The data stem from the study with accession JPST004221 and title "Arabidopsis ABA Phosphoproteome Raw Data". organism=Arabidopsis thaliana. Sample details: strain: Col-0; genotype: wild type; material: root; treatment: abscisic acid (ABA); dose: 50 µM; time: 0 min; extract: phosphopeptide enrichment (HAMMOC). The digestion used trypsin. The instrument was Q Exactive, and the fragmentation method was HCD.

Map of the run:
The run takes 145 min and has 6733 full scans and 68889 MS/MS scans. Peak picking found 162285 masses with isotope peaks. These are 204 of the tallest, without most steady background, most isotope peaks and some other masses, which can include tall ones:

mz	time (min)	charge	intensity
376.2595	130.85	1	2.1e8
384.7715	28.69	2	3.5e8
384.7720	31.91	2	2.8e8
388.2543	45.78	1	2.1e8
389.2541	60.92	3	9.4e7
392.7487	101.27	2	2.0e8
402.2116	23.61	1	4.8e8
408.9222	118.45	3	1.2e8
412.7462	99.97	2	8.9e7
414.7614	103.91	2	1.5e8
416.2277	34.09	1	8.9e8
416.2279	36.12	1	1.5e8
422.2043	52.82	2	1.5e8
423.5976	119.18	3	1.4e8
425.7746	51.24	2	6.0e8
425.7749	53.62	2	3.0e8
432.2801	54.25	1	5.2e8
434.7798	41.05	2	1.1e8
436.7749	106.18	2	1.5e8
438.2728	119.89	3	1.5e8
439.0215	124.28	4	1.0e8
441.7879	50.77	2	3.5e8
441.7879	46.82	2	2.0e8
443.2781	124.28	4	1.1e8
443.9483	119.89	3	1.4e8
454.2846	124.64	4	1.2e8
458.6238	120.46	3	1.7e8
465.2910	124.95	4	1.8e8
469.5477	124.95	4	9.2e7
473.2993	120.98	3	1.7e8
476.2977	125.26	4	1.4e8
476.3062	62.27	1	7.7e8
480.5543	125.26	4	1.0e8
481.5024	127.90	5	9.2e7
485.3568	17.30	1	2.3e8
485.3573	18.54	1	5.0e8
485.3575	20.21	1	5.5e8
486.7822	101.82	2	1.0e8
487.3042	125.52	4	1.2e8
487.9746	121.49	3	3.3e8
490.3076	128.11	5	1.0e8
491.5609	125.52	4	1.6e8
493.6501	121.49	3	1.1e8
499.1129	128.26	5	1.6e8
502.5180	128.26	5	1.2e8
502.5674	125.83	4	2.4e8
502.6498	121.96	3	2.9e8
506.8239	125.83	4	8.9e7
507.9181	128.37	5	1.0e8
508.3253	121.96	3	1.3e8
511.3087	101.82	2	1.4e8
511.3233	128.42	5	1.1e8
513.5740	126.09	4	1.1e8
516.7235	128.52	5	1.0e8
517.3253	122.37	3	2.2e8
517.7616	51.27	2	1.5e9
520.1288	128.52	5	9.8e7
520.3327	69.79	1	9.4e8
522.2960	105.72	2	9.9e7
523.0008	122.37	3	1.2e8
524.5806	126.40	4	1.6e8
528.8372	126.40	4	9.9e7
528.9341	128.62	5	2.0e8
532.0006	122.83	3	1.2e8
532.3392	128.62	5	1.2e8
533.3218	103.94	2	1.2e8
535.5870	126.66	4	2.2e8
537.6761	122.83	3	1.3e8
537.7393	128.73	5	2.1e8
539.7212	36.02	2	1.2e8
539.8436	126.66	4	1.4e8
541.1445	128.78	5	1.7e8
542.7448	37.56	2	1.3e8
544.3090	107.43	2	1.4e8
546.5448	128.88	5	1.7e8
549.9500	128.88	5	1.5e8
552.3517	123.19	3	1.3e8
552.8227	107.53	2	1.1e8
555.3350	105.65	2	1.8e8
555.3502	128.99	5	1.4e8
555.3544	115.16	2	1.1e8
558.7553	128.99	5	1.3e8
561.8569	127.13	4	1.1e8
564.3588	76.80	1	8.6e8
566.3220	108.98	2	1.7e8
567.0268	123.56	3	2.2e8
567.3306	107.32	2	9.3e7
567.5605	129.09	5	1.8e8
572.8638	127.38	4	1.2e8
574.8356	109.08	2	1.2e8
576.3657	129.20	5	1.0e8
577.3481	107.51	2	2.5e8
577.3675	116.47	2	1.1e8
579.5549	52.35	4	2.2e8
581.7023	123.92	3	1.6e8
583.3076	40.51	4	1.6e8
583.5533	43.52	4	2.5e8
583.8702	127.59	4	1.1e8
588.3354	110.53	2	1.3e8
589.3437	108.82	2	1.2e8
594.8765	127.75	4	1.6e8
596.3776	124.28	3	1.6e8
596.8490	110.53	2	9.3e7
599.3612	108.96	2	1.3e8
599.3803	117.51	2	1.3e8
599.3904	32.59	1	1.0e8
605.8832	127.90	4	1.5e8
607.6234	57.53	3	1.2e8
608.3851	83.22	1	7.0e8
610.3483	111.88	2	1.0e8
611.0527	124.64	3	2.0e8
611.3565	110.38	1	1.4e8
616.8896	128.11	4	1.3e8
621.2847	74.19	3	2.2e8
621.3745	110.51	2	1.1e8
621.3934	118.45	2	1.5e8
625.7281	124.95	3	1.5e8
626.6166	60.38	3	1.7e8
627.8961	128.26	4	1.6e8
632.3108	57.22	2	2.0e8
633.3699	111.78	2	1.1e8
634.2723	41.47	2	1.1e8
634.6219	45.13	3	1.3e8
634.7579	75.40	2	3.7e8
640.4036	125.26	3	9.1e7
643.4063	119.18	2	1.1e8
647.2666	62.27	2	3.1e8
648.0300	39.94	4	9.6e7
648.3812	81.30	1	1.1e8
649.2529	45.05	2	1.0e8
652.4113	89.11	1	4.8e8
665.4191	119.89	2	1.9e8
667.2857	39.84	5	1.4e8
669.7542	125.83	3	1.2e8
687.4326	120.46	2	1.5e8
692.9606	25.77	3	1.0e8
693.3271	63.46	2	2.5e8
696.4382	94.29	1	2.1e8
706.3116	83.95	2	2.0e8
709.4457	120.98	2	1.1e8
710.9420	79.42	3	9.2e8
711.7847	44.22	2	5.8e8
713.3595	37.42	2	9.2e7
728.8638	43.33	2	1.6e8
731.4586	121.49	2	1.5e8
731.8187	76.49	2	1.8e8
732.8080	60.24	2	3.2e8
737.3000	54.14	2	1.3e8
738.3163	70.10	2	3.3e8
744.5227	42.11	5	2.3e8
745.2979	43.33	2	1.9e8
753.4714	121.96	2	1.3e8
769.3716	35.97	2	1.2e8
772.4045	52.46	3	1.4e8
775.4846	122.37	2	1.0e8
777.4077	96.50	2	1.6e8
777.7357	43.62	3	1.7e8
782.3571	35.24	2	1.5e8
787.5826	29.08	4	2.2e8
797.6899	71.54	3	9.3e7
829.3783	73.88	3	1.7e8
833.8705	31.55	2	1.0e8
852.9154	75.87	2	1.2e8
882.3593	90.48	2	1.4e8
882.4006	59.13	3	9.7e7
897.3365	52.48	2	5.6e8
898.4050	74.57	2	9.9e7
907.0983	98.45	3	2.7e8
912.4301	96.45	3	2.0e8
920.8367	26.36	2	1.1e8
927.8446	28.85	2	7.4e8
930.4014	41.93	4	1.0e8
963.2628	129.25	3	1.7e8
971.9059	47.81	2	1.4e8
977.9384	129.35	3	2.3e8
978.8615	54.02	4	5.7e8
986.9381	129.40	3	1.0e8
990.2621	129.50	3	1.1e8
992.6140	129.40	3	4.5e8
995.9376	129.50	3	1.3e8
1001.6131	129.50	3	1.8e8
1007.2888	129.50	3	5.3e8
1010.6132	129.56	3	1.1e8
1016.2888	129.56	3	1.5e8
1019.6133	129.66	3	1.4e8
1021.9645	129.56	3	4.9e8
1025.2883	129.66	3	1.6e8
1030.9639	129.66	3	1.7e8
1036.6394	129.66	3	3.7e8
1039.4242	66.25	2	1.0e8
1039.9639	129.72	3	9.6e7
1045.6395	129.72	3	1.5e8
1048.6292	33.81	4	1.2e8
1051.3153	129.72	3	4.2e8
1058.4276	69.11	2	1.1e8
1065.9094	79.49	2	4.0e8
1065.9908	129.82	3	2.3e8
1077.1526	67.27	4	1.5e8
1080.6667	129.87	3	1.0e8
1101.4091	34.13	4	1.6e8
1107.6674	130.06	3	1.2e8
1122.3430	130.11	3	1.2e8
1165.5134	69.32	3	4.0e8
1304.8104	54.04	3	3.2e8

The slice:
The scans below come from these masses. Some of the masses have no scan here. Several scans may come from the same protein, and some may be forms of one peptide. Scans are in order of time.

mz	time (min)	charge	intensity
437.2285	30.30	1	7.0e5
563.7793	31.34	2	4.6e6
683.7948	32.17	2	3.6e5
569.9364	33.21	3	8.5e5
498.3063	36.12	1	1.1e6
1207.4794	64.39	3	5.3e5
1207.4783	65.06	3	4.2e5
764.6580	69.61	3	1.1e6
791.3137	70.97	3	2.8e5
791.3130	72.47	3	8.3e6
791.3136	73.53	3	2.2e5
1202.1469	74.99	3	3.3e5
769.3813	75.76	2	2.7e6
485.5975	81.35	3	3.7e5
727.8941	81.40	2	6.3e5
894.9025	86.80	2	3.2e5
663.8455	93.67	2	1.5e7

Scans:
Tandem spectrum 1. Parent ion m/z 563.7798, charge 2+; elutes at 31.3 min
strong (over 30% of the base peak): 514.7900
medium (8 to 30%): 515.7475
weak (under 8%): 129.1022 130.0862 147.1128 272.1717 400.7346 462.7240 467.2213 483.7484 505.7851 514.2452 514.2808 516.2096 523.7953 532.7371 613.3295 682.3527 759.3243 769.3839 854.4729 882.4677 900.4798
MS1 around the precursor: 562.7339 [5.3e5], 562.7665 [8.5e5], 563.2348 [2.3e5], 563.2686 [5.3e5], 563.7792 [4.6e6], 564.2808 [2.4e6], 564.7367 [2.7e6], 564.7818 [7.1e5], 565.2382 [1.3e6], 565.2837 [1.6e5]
Peak assignments: 147.1128 [y1+] | 613.3295 [b5+] | 129.1022 [y1-H2O+] | 130.0862 [y1-NH3+] | 400.7346 [y7-H3PO4++] | 682.3527 [b6-H3PO4+] | 769.3839 [b7-H3PO4+] | 882.4677 [b8-H3PO4+] | 514.7900 [precursor-H3PO4++]
Candidate sequences:
  IDRVES(+79.97)SLK: fair, 75%
  IDRVESS(+79.97)LK: speculative, 25%
The fragments leave the site open.
From: Calcium load-activated calcium channel (Q8LDF3)

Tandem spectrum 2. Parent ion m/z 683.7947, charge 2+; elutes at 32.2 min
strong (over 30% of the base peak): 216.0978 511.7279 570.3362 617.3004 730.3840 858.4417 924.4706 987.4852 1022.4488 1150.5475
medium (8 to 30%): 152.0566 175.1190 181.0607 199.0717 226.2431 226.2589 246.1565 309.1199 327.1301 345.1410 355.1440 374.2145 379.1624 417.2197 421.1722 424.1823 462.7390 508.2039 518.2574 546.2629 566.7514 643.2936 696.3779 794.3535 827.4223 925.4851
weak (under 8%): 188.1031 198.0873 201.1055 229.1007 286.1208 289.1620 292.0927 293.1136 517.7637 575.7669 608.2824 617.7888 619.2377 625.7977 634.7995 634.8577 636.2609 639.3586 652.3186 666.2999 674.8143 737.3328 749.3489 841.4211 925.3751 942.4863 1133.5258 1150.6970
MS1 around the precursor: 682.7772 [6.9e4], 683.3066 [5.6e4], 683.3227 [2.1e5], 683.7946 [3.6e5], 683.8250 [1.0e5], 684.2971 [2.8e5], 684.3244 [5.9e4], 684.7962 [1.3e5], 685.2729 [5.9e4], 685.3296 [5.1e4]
Peak assignments: 175.1190 [y1+] | 246.1565 [y2+] | 374.2145 [y3+] | 570.3362 [y5+] | 737.3328 [y6+] | 794.3535 [y7+] | 1022.4488 [y9+] | 511.7279 [y9++] | 345.1410 [b3+] | 639.3586 [y6-H3PO4+] | 696.3779 [y7-H3PO4+] | 827.4223 [y8-H3PO4+] | 924.4706 [y9-H3PO4+] | 462.7390 [y9-H3PO4++] | 566.7514 [y10-H2O++] | 199.0717 [b2-H2O+] | 327.1301 [b3-H2O+] | 424.1823 [b4-H2O+] | 188.1031 [internal SQ-CO] | 198.0873 [internal SQ-H2O] | 201.1055 [internal PM-CO] | 216.0978 [internal SQ] | 229.1007 [internal PM] | 286.1208 [internal PMG]
Candidate sequences:
  ESQPMGS(+79.97)PVQAR: firm, 99%
From: Exocyst complex component SEC5B (SEC5B, F4HWE6)

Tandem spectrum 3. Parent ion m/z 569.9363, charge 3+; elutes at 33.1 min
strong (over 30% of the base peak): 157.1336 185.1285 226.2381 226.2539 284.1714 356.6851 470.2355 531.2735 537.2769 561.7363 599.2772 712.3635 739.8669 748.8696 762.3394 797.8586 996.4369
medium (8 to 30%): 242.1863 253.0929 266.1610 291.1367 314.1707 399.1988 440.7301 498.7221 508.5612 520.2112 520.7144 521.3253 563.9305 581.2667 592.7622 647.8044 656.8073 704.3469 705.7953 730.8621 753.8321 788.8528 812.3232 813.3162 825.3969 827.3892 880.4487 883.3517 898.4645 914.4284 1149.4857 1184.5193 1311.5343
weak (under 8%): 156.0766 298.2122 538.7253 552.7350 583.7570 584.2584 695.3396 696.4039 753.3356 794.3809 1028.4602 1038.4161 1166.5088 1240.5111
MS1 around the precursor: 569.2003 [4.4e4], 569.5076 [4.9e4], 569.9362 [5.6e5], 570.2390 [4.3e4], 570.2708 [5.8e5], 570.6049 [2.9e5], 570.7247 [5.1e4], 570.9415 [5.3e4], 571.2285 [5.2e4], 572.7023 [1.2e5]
Peak assignments: 284.1714 [y2+] | 399.1988 [y3+] | 470.2355 [y4+] | 599.2772 [y5+] | 712.3635 [y6+] | 356.6851 [y6++] | 827.3892 [y7+] | 914.4284 [y8+] | 1028.4602 [y9+] | 705.7953 [y12++] | 762.3394 [y13++] | 508.5612 [y13+++] | 797.8586 [y14++] | 185.1285 [b2+] | 298.2122 [b3+] | 794.3809 [b7+] | 996.4369 [b9+] | 498.7221 [b9++] | 266.1610 [y2-H2O+] | 581.2667 [y5-H2O+] | 291.1367 [y5-H2O++] | 695.3396 [y6-NH3+] | 1184.5193 [y11-H3PO4+] | 592.7622 [y11-H3PO4++] | 656.8073 [y12-H3PO4++] | 753.3356 [y13-H2O++] | 753.8321 [y13-NH3++] | 748.8696 [y14-H3PO4++] | 788.8528 [y14-H2O++] | 696.4039 [b7-H3PO4+] | 898.4645 [b9-H3PO4+] | 157.1336 [a2+] | 537.2769 [precursor-H3PO4+++] | 563.9305 [precursor-H2O+++] | 242.1863 [internal IK] | 253.0929 [internal DH] | 314.1707 [internal LEA]
Candidate sequences:
  IAIKS(+79.97)SNSDLEADHK: tentative, 55%
  IAIKSS(+79.97)NSDLEADHK: tentative, 45%
The fragments leave the site open.
From: Protein PIN-LIKES 5 (PILS5, Q9SHL8)

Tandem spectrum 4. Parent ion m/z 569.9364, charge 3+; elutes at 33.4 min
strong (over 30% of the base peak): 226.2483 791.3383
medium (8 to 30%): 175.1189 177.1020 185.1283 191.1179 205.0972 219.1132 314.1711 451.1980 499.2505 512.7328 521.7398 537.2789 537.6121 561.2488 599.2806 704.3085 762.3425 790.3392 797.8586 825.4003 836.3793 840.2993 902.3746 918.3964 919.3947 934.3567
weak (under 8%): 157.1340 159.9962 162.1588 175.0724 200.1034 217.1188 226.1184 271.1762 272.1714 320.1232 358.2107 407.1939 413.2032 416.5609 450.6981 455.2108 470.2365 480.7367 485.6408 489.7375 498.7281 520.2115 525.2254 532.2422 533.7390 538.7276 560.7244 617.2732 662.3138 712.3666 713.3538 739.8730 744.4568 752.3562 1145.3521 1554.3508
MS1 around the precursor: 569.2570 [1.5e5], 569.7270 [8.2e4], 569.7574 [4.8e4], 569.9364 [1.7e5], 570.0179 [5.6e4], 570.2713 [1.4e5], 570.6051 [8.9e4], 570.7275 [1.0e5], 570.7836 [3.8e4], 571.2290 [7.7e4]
Peak assignments: 200.1034 [y3++] | 470.2365 [y4+] | 599.2806 [y5+] | 712.3666 [y6+] | 762.3425 [y13++] | 797.8586 [y14++] | 532.2422 [y14+++] | 185.1283 [b2+] | 498.7281 [b9++] | 713.3538 [y13-H3PO4++] | 704.3085 [b13-NH3++] | 157.1340 [a2+] | 537.2789 [precursor-H3PO4+++] | 537.6121 [precursor-H3PO4+++ 13C]
Candidate sequences:
  IAIKSSNS(+79.97)DLEADHK: tentative, 40%
  IAIKS(+79.97)SNSDLEADHK: speculative, 25%
  IAIKSS(+79.97)NSDLEADHK: speculative, 20%
The fragments leave the site open.
From: Protein PIN-LIKES 5 (PILS5, Q9SHL8)

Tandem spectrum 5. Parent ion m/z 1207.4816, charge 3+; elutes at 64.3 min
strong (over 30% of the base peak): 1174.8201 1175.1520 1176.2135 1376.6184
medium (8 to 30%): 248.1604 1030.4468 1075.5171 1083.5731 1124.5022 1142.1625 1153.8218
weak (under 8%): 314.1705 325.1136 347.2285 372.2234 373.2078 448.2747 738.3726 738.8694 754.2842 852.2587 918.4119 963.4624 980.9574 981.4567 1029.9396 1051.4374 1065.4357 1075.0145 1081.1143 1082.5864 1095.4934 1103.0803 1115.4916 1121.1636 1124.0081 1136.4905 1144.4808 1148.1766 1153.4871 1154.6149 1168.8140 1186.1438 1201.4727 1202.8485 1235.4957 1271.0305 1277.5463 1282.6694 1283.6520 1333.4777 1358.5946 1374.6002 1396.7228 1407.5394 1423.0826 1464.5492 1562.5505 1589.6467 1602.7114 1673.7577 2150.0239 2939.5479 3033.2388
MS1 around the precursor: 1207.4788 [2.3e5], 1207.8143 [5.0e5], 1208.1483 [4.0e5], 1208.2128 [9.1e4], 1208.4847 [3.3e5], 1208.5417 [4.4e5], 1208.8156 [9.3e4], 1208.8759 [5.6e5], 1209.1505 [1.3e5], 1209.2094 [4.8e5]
Peak assignments: 248.1604 [y2+] | 347.2285 [y3+] | 448.2747 [y4+] | 963.4624 [y8+] | 738.3726 [y12++] | 1029.9396 [y17++] | 1144.4808 [y20++] | 1407.5394 [y24++] | 314.1705 [b3+] | 1051.4374 [b9+] | 1333.4777 [b11+] | 1562.5505 [b14+] | 980.9574 [y17-H3PO4++] | 1095.4934 [y20-H3PO4++] | 1235.4957 [b11-H3PO4+] | 1464.5492 [b14-H3PO4+] | 1174.8201 [precursor-H3PO4+++] | 1186.1438 [precursor-CH4SO+++] | 1201.4727 [precursor-H2O+++] | 738.8694 [y12++ 13C] | 981.4567 [y17-H3PO4++ 13C] | 1030.4468 [y17++ 13C] | 1175.1520 [precursor-H3PO4+++ 13C]
Candidate sequences:
  ALESM(+15.99)MKDES(+79.97)DGGDGETES(+79.97)QRLDEEEQTVTK: tentative, 40%
  ALESMM(+15.99)KDES(+79.97)DGGDGETES(+79.97)QRLDEEEQTVTK: speculative, 30%
  ALESM(+15.99)MKDES(+79.97)DGGDGET(+79.97)ESQRLDEEEQTVTK: speculative, 15%
  ALES(+79.97)M(+15.99)MKDESDGGDGETES(+79.97)QRLDEEEQTVTK: speculative, 5%
The fragments leave the site open.
From: Protein PLASTID MOVEMENT IMPAIRED 1 (PMI1, Q9C8E6)

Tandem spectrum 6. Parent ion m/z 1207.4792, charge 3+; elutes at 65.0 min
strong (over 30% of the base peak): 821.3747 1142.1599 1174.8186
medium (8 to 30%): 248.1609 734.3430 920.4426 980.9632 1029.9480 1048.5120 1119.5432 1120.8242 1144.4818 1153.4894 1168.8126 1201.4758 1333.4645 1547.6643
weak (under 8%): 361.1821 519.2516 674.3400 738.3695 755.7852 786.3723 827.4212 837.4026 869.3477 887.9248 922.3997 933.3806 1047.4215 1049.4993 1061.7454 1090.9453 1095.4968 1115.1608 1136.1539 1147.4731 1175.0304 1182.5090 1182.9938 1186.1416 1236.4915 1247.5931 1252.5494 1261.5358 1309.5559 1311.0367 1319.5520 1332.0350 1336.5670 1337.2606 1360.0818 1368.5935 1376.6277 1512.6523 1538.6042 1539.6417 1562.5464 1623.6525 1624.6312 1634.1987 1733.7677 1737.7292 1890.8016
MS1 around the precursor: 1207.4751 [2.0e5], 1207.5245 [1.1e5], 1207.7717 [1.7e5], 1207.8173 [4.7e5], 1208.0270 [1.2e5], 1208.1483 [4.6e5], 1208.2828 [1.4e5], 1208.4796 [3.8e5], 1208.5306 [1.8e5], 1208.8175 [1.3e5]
Peak assignments: 248.1609 [y2+] | 674.3400 [y11++] | 738.3695 [y12++] | 1029.9480 [y17++] | 1144.4818 [y20++] | 922.3997 [b8+] | 1333.4645 [b11+] | 1562.5464 [b14+] | 837.4026 [y14-H3PO4++] | 887.9248 [y15-H3PO4++] | 980.9632 [y17-H3PO4++] | 1095.4968 [y20-H3PO4++] | 1174.8186 [precursor-H3PO4+++] | 1186.1416 [precursor-CH4SO+++] | 1201.4758 [precursor-H2O+++]
Candidate sequences:
  ALESM(+15.99)MKDES(+79.97)DGGDGETES(+79.97)QRLDEEEQTVTK: tentative, 55%
  ALESM(+15.99)MKDES(+79.97)DGGDGETESQRLDEEEQT(+79.97)VTK: speculative, 10%
  ALES(+79.97)M(+15.99)MKDESDGGDGETES(+79.97)QRLDEEEQTVTK: speculative, 10%
The fragments leave the site open.
From: Protein PLASTID MOVEMENT IMPAIRED 1 (PMI1, Q9C8E6), if the peptide is right

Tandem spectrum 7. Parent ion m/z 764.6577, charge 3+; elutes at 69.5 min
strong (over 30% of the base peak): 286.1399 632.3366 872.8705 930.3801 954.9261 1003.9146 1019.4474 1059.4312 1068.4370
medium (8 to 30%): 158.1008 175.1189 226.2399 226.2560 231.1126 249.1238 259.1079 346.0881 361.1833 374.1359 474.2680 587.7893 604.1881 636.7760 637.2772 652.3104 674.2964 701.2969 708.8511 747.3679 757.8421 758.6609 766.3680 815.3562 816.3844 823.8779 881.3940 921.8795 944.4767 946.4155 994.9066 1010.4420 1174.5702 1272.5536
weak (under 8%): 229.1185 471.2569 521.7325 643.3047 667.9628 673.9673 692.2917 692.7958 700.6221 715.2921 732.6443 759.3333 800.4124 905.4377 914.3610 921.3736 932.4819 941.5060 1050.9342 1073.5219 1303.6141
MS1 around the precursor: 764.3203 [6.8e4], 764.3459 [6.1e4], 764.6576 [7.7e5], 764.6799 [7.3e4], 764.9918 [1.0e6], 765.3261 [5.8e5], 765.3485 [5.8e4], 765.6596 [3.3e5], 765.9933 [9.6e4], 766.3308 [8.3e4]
Peak assignments: 175.1189 [y1+] | 361.1833 [y3+] | 474.2680 [y4+] | 632.3366 [y6+] | 747.3679 [y7+] | 914.3610 [y8+] | 521.7325 [y9++] | 1272.5536 [y11+] | 636.7760 [y11++] | 701.2969 [y12++] | 757.8421 [y13++] | 815.3562 [y14++] | 872.8705 [y15++] | 930.3801 [y16++] | 1003.9146 [y17++] | 1068.4370 [y18++] | 286.1399 [b3+] | 994.9066 [b18++] | 1059.4312 [b19++] | 816.3844 [y8-H3PO4+] | 944.4767 [y9-H3PO4+] | 1073.5219 [y10-H3PO4+] | 1174.5702 [y11-H3PO4+] | 587.7893 [y11-H3PO4++] | 1303.6141 [y12-H3PO4+] | 652.3104 [y12-H3PO4++] | 692.2917 [y12-H2O++] | 708.8511 [y13-H3PO4++] | 766.3680 [y14-H3PO4++] | 823.8779 [y15-H3PO4++] | 881.3940 [y16-H3PO4++] | 921.3736 [y16-H2O++] | 954.9261 [y17-H3PO4++] | 1019.4474 [y18-H3PO4++] | 1010.4420 [b19-H3PO4++] | 758.6609 [precursor-H2O+++] | 229.1185 [internal VE] | 346.0881 [internal DDD] | 637.2772 [y11++ 13C] | 692.7958 [y12-H2O++ 13C] | 921.8795 [y16-H2O++ 13C]
Candidate sequences:
  GVEFDDDLETEKS(+79.97)DGTIGER: firm, 99%
From: Protein PLASTID MOVEMENT IMPAIRED 1 (PMI1, Q9C8E6)

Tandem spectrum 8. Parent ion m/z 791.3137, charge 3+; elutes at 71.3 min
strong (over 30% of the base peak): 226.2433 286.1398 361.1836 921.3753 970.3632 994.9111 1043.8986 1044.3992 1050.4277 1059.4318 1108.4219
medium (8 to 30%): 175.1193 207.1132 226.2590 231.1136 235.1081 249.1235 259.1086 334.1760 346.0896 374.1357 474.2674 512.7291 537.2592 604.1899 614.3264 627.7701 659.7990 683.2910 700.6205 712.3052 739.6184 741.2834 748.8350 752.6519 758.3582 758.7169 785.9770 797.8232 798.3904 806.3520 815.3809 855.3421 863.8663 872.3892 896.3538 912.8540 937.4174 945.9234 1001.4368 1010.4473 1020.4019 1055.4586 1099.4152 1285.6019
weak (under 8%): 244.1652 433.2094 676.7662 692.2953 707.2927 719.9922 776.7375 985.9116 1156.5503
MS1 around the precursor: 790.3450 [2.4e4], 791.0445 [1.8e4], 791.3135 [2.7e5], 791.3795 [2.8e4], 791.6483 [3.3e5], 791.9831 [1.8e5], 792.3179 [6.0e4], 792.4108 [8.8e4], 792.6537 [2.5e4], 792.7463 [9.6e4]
Relative to scan 7, this peptide measures about 79.97 Da heavier. The peaks in common include scan 7's b3+, y1+, y3+ and y4+. Shifted by that mass, divided by the ion's charge: that scan's b19++ to 1099.4152, y6+ to 712.3052, y11++ to 676.7662, y12++ to 741.2834, y13++ to 797.8232.
Peak assignments: 175.1193 [y1+] | 361.1836 [y3+] | 474.2674 [y4+] | 712.3052 [y6+] | 676.7662 [y11++] | 741.2834 [y12++] | 797.8232 [y13++] | 855.3421 [y14++] | 912.8540 [y15++] | 970.3632 [y16++] | 1043.8986 [y17++] | 1108.4219 [y18++] | 286.1398 [b3+] | 433.2094 [b4+] | 1099.4152 [b19++] | 614.3264 [y6-H3PO4+] | 896.3538 [y8-H3PO4+] | 512.7291 [y9-H3PO4++] | 627.7701 [y11-H3PO4++] | 692.2953 [y12-H3PO4++] | 748.8350 [y13-H3PO4++] | 806.3520 [y14-H3PO4++] | 863.8663 [y15-H3PO4++] | 921.3753 [y16-H3PO4++] | 994.9111 [y17-H3PO4++] | 1059.4318 [y18-H3PO4++] | 985.9116 [b18-H3PO4++] | 1050.4277 [b19-H3PO4++] | 346.0896 [internal DDD] | 1044.3992 [y17++ 13C]
Candidate sequences:
  GVEFDDDLETEKS(+79.97)DGT(+79.97)IGER: firm, 98%
From: Protein PLASTID MOVEMENT IMPAIRED 1 (PMI1, Q9C8E6)

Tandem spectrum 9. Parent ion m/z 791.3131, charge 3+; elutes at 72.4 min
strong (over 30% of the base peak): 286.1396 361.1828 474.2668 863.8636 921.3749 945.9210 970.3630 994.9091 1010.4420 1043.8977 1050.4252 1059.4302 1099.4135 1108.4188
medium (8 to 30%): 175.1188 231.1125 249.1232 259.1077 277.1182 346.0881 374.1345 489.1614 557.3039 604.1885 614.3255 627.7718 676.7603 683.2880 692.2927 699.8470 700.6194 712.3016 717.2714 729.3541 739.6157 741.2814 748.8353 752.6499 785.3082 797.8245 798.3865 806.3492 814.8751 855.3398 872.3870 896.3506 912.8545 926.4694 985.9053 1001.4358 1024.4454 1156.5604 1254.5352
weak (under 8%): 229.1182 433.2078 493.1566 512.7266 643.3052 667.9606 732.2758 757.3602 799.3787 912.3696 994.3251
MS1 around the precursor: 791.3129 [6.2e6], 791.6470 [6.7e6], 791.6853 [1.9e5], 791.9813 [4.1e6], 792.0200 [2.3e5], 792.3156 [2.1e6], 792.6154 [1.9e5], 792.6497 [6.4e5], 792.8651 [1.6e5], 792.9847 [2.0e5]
The same precursor as scan 8. Recurring here: that scan's y11++, y12++, y13++, y14++, y15++, y16++, y17++ and y18++.
Peak assignments: 175.1188 [y1+] | 361.1828 [y3+] | 474.2668 [y4+] | 712.3016 [y6+] | 994.3251 [y8+] | 676.7603 [y11++] | 741.2814 [y12++] | 797.8245 [y13++] | 855.3398 [y14++] | 912.8545 [y15++] | 970.3630 [y16++] | 1043.8977 [y17++] | 1108.4188 [y18++] | 286.1396 [b3+] | 433.2078 [b4+] | 1099.4135 [b19++] | 557.3039 [y5-H3PO4+] | 614.3255 [y6-H3PO4+] | 729.3541 [y7-H3PO4+] | 896.3506 [y8-H3PO4+] | 1024.4454 [y9-H3PO4+] | 512.7266 [y9-H3PO4++] | 1254.5352 [y11-H3PO4+] | 627.7718 [y11-H3PO4++] | 692.2927 [y12-H3PO4++] | 732.2758 [y12-H2O++] | 748.8353 [y13-H3PO4++] | 806.3492 [y14-H3PO4++] | 863.8636 [y15-H3PO4++] | 921.3749 [y16-H3PO4++] | 994.9091 [y17-H3PO4++] | 1059.4302 [y18-H3PO4++] | 985.9053 [b18-H3PO4++] | 1050.4252 [b19-H3PO4++] | 785.3082 [precursor-H2O+++] | 229.1182 [internal VE] | 249.1232 [internal EF-CO] | 259.1077 [internal EF-H2O] | 277.1182 [internal EF] | 346.0881 [internal DDD] | 493.1566 [internal FDDD]
Candidate sequences:
  GVEFDDDLETEKS(+79.97)DGT(+79.97)IGER: firm, 99%
From: Protein PLASTID MOVEMENT IMPAIRED 1 (PMI1, Q9C8E6)

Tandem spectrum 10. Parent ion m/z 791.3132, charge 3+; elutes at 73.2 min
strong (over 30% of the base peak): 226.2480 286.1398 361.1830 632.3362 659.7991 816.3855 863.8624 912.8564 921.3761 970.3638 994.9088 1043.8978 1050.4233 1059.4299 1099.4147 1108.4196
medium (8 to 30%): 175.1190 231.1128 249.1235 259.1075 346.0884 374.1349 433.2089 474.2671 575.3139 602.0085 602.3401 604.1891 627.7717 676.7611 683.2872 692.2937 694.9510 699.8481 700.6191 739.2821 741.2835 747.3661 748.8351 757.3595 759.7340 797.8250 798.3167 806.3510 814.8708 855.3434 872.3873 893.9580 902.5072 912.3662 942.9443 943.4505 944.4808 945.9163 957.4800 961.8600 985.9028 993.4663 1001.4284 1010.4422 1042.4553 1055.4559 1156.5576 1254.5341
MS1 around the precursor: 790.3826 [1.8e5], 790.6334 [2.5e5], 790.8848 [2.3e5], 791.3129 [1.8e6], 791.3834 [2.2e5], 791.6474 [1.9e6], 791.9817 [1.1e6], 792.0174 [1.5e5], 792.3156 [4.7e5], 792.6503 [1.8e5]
Same precursor as scan 9. A modification may sit on another residue here, which would move the fragments between the two sites. The peaks in common include that scan's y11++, y12++, y13++, y14++, y15++, y16++, y17++ and y18++.
Peak assignments: 175.1190 [y1+] | 361.1830 [y3+] | 474.2671 [y4+] | 575.3139 [y5+] | 632.3362 [y6+] | 747.3661 [y7+] | 1042.4553 [y9+] | 676.7611 [y11++] | 741.2835 [y12++] | 797.8250 [y13++] | 855.3434 [y14++] | 912.8564 [y15++] | 970.3638 [y16++] | 1043.8978 [y17++] | 1108.4196 [y18++] | 739.2821 [y18+++] | 286.1398 [b3+] | 433.2089 [b4+] | 1099.4147 [b19++] | 816.3855 [y8-H3PO4+] | 944.4808 [y9-H3PO4+] | 1254.5341 [y11-H3PO4+] | 627.7717 [y11-H3PO4++] | 692.2937 [y12-H3PO4++] | 748.8351 [y13-H3PO4++] | 806.3510 [y14-H3PO4++] | 863.8624 [y15-H3PO4++] | 921.3761 [y16-H3PO4++] | 961.8600 [y16-NH3++] | 994.9088 [y17-H3PO4++] | 1059.4299 [y18-H3PO4++] | 985.9028 [b18-H3PO4++] | 1050.4233 [b19-H3PO4++] | 346.0884 [internal DDD]
Candidate sequences:
  GVEFDDDLET(+79.97)EKS(+79.97)DGTIGER: firm, 99%
From: Protein PLASTID MOVEMENT IMPAIRED 1 (PMI1, Q9C8E6)

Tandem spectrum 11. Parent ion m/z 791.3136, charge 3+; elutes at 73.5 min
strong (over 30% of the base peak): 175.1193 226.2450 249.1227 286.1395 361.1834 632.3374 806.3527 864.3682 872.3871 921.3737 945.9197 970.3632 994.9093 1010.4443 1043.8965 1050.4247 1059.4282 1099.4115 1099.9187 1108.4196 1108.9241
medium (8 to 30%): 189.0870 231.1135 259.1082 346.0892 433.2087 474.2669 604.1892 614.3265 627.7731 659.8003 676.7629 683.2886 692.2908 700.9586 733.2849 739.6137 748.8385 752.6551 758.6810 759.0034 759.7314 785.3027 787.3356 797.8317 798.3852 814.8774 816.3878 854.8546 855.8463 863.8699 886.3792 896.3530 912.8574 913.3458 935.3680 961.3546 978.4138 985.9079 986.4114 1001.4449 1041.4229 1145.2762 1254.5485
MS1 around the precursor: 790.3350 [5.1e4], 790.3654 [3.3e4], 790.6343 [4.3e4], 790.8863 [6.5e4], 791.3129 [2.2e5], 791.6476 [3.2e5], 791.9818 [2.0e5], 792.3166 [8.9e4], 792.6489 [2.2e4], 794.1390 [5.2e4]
Same precursor as scan 8, but 2 min later. A modification may sit on another residue here, which would move the fragments between the two sites. Recurring here: scan 8's y3+, y4+, y11++, y13++, y15++, y16++, y17++ and y18++.
Peak assignments: 175.1193 [y1+] | 361.1834 [y3+] | 474.2669 [y4+] | 632.3374 [y6+] | 676.7629 [y11++] | 797.8317 [y13++] | 912.8574 [y15++] | 970.3632 [y16++] | 1043.8965 [y17++] | 1108.4196 [y18++] | 286.1395 [b3+] | 433.2087 [b4+] | 1099.4115 [b19++] | 614.3265 [y6-H2O+] | 816.3878 [y8-H3PO4+] | 896.3530 [y8-H2O+] | 1254.5485 [y11-H3PO4+] | 627.7731 [y11-H3PO4++] | 692.2908 [y12-H3PO4++] | 748.8385 [y13-H3PO4++] | 806.3527 [y14-H3PO4++] | 863.8699 [y15-H3PO4++] | 921.3737 [y16-H3PO4++] | 961.3546 [y16-H2O++] | 994.9093 [y17-H3PO4++] | 1059.4282 [y18-H3PO4++] | 1099.9187 [y18-NH3++] | 985.9079 [b18-H3PO4++] | 1050.4247 [b19-H3PO4++] | 785.3027 [precursor-H2O+++] | 346.0892 [internal DDD] | 864.3682 [y15-H3PO4++ 13C] | 986.4114 [b18-H3PO4++ 13C] | 1108.9241 [y18++ 13C]
Candidate sequences:
  GVEFDDDLET(+79.97)EKS(+79.97)DGTIGER: good, 90%
From: Protein PLASTID MOVEMENT IMPAIRED 1 (PMI1, Q9C8E6)

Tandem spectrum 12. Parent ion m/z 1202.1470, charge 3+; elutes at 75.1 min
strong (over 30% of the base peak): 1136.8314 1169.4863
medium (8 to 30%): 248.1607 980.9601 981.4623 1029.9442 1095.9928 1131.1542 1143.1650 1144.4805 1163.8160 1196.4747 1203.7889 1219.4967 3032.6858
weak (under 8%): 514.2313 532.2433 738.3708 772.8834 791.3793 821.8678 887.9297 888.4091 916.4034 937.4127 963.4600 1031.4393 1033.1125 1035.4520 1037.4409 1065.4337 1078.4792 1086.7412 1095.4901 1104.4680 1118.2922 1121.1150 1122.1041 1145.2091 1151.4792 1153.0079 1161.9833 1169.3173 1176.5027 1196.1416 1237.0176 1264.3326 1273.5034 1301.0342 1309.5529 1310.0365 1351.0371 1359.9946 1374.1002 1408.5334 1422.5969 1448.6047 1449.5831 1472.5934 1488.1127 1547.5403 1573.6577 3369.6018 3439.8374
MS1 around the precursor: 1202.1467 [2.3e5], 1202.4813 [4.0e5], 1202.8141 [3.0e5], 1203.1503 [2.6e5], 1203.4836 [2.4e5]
Peak assignments: 248.1607 [y2+] | 963.4600 [y8+] | 1078.4792 [y9+] | 738.3708 [y12++] | 821.8678 [y13++] | 1029.9442 [y17++] | 1144.4805 [y20++] | 532.2433 [b5+] | 791.3793 [b7+] | 1035.4520 [b9+] | 772.8834 [y13-H3PO4++] | 887.9297 [y15-H3PO4++] | 980.9601 [y17-H3PO4++] | 1095.4901 [y20-H3PO4++] | 1153.0079 [y21-H3PO4++] | 1301.0342 [y23-H3PO4++] | 1422.5969 [y25-H3PO4++] | 1488.1127 [y26-H3PO4++] | 514.2313 [b5-H2O+] | 1104.4680 [b10-H3PO4+] | 1219.4967 [b11-H3PO4+] | 1169.4863 [precursor-H3PO4+++] | 1196.1416 [precursor-H2O+++] | 1196.4747 [precursor-NH3+++] | 981.4623 [y17-H3PO4++ 13C] | 1095.9928 [y20-H3PO4++ 13C]
Candidate sequences:
  ALESMMKDES(+79.97)DGGDGETES(+79.97)QRLDEEEQTVTK: good, 90%
From: Protein PLASTID MOVEMENT IMPAIRED 1 (PMI1, Q9C8E6)

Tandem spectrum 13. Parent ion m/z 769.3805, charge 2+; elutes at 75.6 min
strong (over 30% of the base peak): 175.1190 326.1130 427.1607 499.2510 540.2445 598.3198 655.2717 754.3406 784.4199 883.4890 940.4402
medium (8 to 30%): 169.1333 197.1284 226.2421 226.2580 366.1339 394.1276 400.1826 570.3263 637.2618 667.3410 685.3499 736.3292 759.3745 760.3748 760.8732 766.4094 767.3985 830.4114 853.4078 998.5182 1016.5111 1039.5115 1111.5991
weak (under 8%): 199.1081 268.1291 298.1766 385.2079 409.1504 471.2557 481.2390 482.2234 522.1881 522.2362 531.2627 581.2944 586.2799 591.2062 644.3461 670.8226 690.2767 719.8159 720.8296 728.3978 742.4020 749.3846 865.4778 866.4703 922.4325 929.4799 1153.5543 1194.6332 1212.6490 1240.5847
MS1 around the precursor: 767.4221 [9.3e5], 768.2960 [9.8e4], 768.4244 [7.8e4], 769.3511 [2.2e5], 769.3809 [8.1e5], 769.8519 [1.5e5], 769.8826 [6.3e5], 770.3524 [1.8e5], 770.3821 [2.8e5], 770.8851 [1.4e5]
Peak assignments: 175.1190 [y1+] | 326.1130 [y2+] | 427.1607 [y3+] | 540.2445 [y4+] | 655.2717 [y5+] | 754.3406 [y6+] | 853.4078 [y7+] | 940.4402 [y8+] | 1039.5115 [y9+] | 1153.5543 [y10+] | 1240.5847 [y11+] | 197.1284 [b2+] | 298.1766 [b3+] | 385.2079 [b4+] | 499.2510 [b5+] | 598.3198 [b6+] | 685.3499 [b7+] | 784.4199 [b8+] | 883.4890 [b9+] | 998.5182 [b10+] | 1111.5991 [b11+] | 1212.6490 [b12+] | 409.1504 [y3-H2O+] | 522.2362 [y4-H2O+] | 637.2618 [y5-H2O+] | 736.3292 [y6-H2O+] | 922.4325 [y8-H2O+] | 481.2390 [b5-H2O+] | 482.2234 [b5-NH3+] | 581.2944 [b6-NH3+] | 667.3410 [b7-H2O+] | 766.4094 [b8-H2O+] | 767.3985 [b8-NH3+] | 865.4778 [b9-H2O+] | 866.4703 [b9-NH3+] | 1194.6332 [b12-H2O+] | 169.1333 [a2+] | 471.2557 [a5+] | 570.3263 [a6+] | 760.3748 [precursor-H2O++] | 760.8732 [precursor-NH3++] | 199.1081 [internal PT] | 366.1339 [internal LTC(+47.98)] | 400.1826 [internal PTSN] | 586.2799 [internal PTSNVS]
Candidate sequences:
  VPTSNVSVVDLTC(+47.98)R: tentative, 45%
  PVTSNVSVVDLTC(+47.98)R: tentative, 40%
These differ by one swap of neighbours.
From: Glyceraldehyde-3-phosphate dehydrogenase GAPCP1, chloroplastic (GAPCP1, Q9SAJ6), if the peptide is right

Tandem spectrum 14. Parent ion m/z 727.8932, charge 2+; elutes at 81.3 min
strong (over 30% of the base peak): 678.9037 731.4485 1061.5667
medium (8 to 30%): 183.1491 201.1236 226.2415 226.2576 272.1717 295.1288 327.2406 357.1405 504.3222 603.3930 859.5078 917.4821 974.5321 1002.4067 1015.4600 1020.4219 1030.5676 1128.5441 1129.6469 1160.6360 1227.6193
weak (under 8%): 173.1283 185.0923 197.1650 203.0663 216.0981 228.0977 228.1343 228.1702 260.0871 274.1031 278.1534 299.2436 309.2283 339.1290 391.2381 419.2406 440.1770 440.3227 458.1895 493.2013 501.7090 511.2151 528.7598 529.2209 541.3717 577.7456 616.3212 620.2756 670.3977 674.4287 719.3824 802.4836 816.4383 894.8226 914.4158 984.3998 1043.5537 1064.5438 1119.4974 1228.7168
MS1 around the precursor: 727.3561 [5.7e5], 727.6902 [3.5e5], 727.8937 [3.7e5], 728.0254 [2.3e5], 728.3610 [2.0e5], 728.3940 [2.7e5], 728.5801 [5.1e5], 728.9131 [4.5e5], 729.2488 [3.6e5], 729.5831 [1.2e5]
Peak assignments: 272.1717 [y2+] | 419.2406 [y3+] | 914.4158 [y7+] | 1015.4600 [y8+] | 1128.5441 [y9+] | 1227.6193 [y10+] | 228.1702 [b2+] | 327.2406 [b3+] | 440.3227 [b4+] | 541.3717 [b5+] | 616.3212 [y5-H3PO4+] | 816.4383 [y7-H3PO4+] | 917.4821 [y8-H3PO4+] | 1030.5676 [y9-H3PO4+] | 1129.6469 [y10-H3PO4+] | 1228.7168 [y11-H3PO4+] | 309.2283 [b3-H2O+] | 299.2436 [a3+] | 678.9037 [precursor-H3PO4++] | 719.3824 [precursor-NH3++]
Candidate sequences:
  KVVLTSLQS(+79.97)FPR: good, 85%
  KVVLTS(+79.97)LQSFPR: speculative, 10%
The fragments leave the site open.
From: Exocyst complex component SEC5B (SEC5B, F4HWE6)

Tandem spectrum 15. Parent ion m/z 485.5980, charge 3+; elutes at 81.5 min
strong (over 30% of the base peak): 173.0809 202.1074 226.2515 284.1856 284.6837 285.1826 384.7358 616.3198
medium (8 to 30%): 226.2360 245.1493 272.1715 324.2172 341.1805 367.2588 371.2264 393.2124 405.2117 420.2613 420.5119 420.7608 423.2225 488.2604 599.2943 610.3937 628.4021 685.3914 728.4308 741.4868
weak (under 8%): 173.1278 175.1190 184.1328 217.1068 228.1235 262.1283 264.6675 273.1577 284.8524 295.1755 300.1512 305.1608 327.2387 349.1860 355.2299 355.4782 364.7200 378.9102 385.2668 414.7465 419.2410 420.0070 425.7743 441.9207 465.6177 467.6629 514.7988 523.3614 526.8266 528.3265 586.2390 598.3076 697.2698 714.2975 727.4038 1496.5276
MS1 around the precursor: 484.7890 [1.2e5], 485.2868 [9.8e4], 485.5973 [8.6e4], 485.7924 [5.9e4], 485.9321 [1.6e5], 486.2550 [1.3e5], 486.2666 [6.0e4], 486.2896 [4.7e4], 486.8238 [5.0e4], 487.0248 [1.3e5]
The same neutral mass as scan 14, at another charge and at about the same time. The peaks in common include scan 14's b3+, y2+ and y3+.
Peak assignments: 175.1190 [y1+] | 272.1715 [y2+] | 419.2410 [y3+] | 586.2390 [y4+] | 714.2975 [y5+] | 327.2387 [b3+] | 628.4021 [b6+] | 741.4868 [b7+] | 488.2604 [y4-H3PO4+] | 616.3198 [y5-H3PO4+] | 697.2698 [y5-NH3+] | 523.3614 [b5-H2O+] | 610.3937 [b6-H2O+]
Candidate sequences:
  KVVLTSLQS(+79.97)FPR: firm, 99%
From: Exocyst complex component SEC5B (SEC5B, F4HWE6)

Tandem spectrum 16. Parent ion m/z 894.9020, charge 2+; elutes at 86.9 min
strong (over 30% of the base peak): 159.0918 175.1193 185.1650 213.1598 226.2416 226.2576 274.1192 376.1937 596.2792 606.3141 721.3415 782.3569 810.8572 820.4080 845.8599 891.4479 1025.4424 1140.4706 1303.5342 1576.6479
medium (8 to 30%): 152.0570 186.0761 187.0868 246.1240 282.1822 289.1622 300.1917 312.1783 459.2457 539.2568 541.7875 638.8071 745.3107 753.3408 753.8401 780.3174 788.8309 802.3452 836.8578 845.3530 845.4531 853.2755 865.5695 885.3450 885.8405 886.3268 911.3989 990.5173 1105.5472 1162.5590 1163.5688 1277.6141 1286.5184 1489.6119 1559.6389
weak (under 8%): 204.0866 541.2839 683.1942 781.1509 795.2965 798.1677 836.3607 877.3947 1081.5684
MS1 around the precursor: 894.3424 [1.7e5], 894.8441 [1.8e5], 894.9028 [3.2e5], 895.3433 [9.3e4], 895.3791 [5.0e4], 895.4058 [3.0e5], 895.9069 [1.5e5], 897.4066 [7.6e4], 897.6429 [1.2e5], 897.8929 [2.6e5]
Peak assignments: 175.1193 [y1+] | 289.1622 [y2+] | 376.1937 [y3+] | 539.2568 [y4+] | 596.2792 [y5+] | 782.3569 [y6+] | 911.3989 [y7+] | 1025.4424 [y8+] | 1140.4706 [y9+] | 1303.5342 [y10+] | 1489.6119 [y11+] | 745.3107 [y11++] | 1576.6479 [y12+] | 788.8309 [y12++] | 213.1598 [b2+] | 300.1917 [b3+] | 1286.5184 [y10-NH3+] | 780.3174 [y12-NH3++] | 282.1822 [b3-H2O+] | 185.1650 [a2+] | 246.1240 [internal SW-CO] | 274.1192 [internal SW] | 159.0918 [immonium W]
Candidate sequences:
  LVSWYDNEWGYSNR: firm, 99%
From: Glyceraldehyde-3-phosphate dehydrogenase GAPCP1, chloroplastic (GAPCP1, Q9SAJ6) (or a close relative)

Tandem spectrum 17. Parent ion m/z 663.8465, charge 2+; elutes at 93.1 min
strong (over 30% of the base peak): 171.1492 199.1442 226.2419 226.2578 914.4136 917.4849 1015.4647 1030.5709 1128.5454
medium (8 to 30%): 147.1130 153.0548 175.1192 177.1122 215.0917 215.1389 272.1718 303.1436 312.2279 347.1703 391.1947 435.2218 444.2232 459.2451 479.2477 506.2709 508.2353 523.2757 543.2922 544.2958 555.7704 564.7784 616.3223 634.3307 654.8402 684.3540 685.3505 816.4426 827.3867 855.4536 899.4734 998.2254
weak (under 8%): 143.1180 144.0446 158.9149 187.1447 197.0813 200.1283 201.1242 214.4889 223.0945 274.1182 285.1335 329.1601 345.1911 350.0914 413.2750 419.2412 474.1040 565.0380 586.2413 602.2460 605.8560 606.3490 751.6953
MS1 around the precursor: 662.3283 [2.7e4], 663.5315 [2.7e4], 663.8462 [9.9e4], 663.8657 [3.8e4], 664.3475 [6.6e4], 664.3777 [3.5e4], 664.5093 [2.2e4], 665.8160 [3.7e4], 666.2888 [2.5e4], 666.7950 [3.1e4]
Compared with scan 14, this peptide measures about 128.09 Da lighter. Recurring here: that scan's y2+, y3+, y7+, y8+ and y9+. Moved by the same mass: scan 14's b3+ to 199.1442 (b2+ here), b4+ to 312.2279 (b3+ here), b5+ to 413.2750 (b4+ here).
Peak assignments: 175.1192 [y1+] | 272.1718 [y2+] | 419.2412 [y3+] | 586.2413 [y4+] | 827.3867 [y6+] | 914.4136 [y7+] | 1015.4647 [y8+] | 508.2353 [y8++] | 1128.5454 [y9+] | 564.7784 [y9++] | 199.1442 [b2+] | 312.2279 [b3+] | 413.2750 [b4+] | 616.3223 [y5-H3PO4+] | 816.4426 [y7-H3PO4+] | 917.4849 [y8-H3PO4+] | 459.2451 [y8-H3PO4++] | 1030.5709 [y9-H3PO4+] | 555.7704 [y9-H2O++] | 171.1492 [a2+] | 654.8402 [precursor-H2O++] | 187.1447 [internal LT-CO] | 201.1242 [internal SL] | 215.1389 [internal LT]
Candidate sequences:
  VVLTSLQS(+79.97)FPR: tentative, 55%
  VVLTS(+79.97)LQSFPR: tentative, 40%
The fragments leave the site open.
From: Exocyst complex component SEC5B (SEC5B, F4HWE6)

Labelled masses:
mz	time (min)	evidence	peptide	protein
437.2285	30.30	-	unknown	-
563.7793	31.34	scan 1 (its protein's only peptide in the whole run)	IDRVES(+79.97)SLK (site uncertain)	Calcium load-activated calcium channel (Q8LDF3) (rests on one peptide)
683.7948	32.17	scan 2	ESQPMGS(+79.97)PVQAR	SEC5B
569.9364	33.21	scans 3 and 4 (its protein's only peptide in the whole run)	IAIKS(+79.97)SNSDLEADHK (site uncertain)	PILS5 (rests on one peptide)
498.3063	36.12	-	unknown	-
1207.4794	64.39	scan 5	ALESM(+15.99)MKDES(+79.97)DGGDGETES(+79.97)QRLDEEEQTVTK (site uncertain)	PMI1
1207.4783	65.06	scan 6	ALESM(+15.99)MKDES(+79.97)DGGDGETES(+79.97)QRLDEEEQTVTK (uncertain)	PMI1, if the peptide is right
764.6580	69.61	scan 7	GVEFDDDLETEKS(+79.97)DGTIGER	PMI1
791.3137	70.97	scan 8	GVEFDDDLETEKS(+79.97)DGT(+79.97)IGER	PMI1
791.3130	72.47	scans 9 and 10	GVEFDDDLET(+79.97)EKS(+79.97)DGTIGER	PMI1
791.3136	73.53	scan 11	GVEFDDDLET(+79.97)EKS(+79.97)DGTIGER	PMI1
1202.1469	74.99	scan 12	ALESMMKDES(+79.97)DGGDGETES(+79.97)QRLDEEEQTVTK	PMI1
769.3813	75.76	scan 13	VPTSNVSVVDLTC(+47.98)R (only a guess)	GAPCP1, if the peptide is right
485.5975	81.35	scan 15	KVVLTSLQS(+79.97)FPR	SEC5B
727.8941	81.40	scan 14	KVVLTSLQS(+79.97)FPR (site uncertain)	SEC5B
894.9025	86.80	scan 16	LVSWYDNEWGYSNR	GAPCP1 (or a close relative)
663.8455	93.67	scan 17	VVLTSLQS(+79.97)FPR (site uncertain)	SEC5B

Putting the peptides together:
- Scans 2, 14, 15 and 17: 3 peptides of Exocyst complex component SEC5B (SEC5B, F4HWE6). These scans cover residues 171-182 and 1075-1086 of its 1090 residues.
- Scans 5, 7, 8, 9, 10, 11 and 12: 2 peptides of Protein PLASTID MOVEMENT IMPAIRED 1 (PMI1, Q9C8E6). These scans cover residues 395-414 and 446-476 of its 843 residues. Scan 6 may belong here too.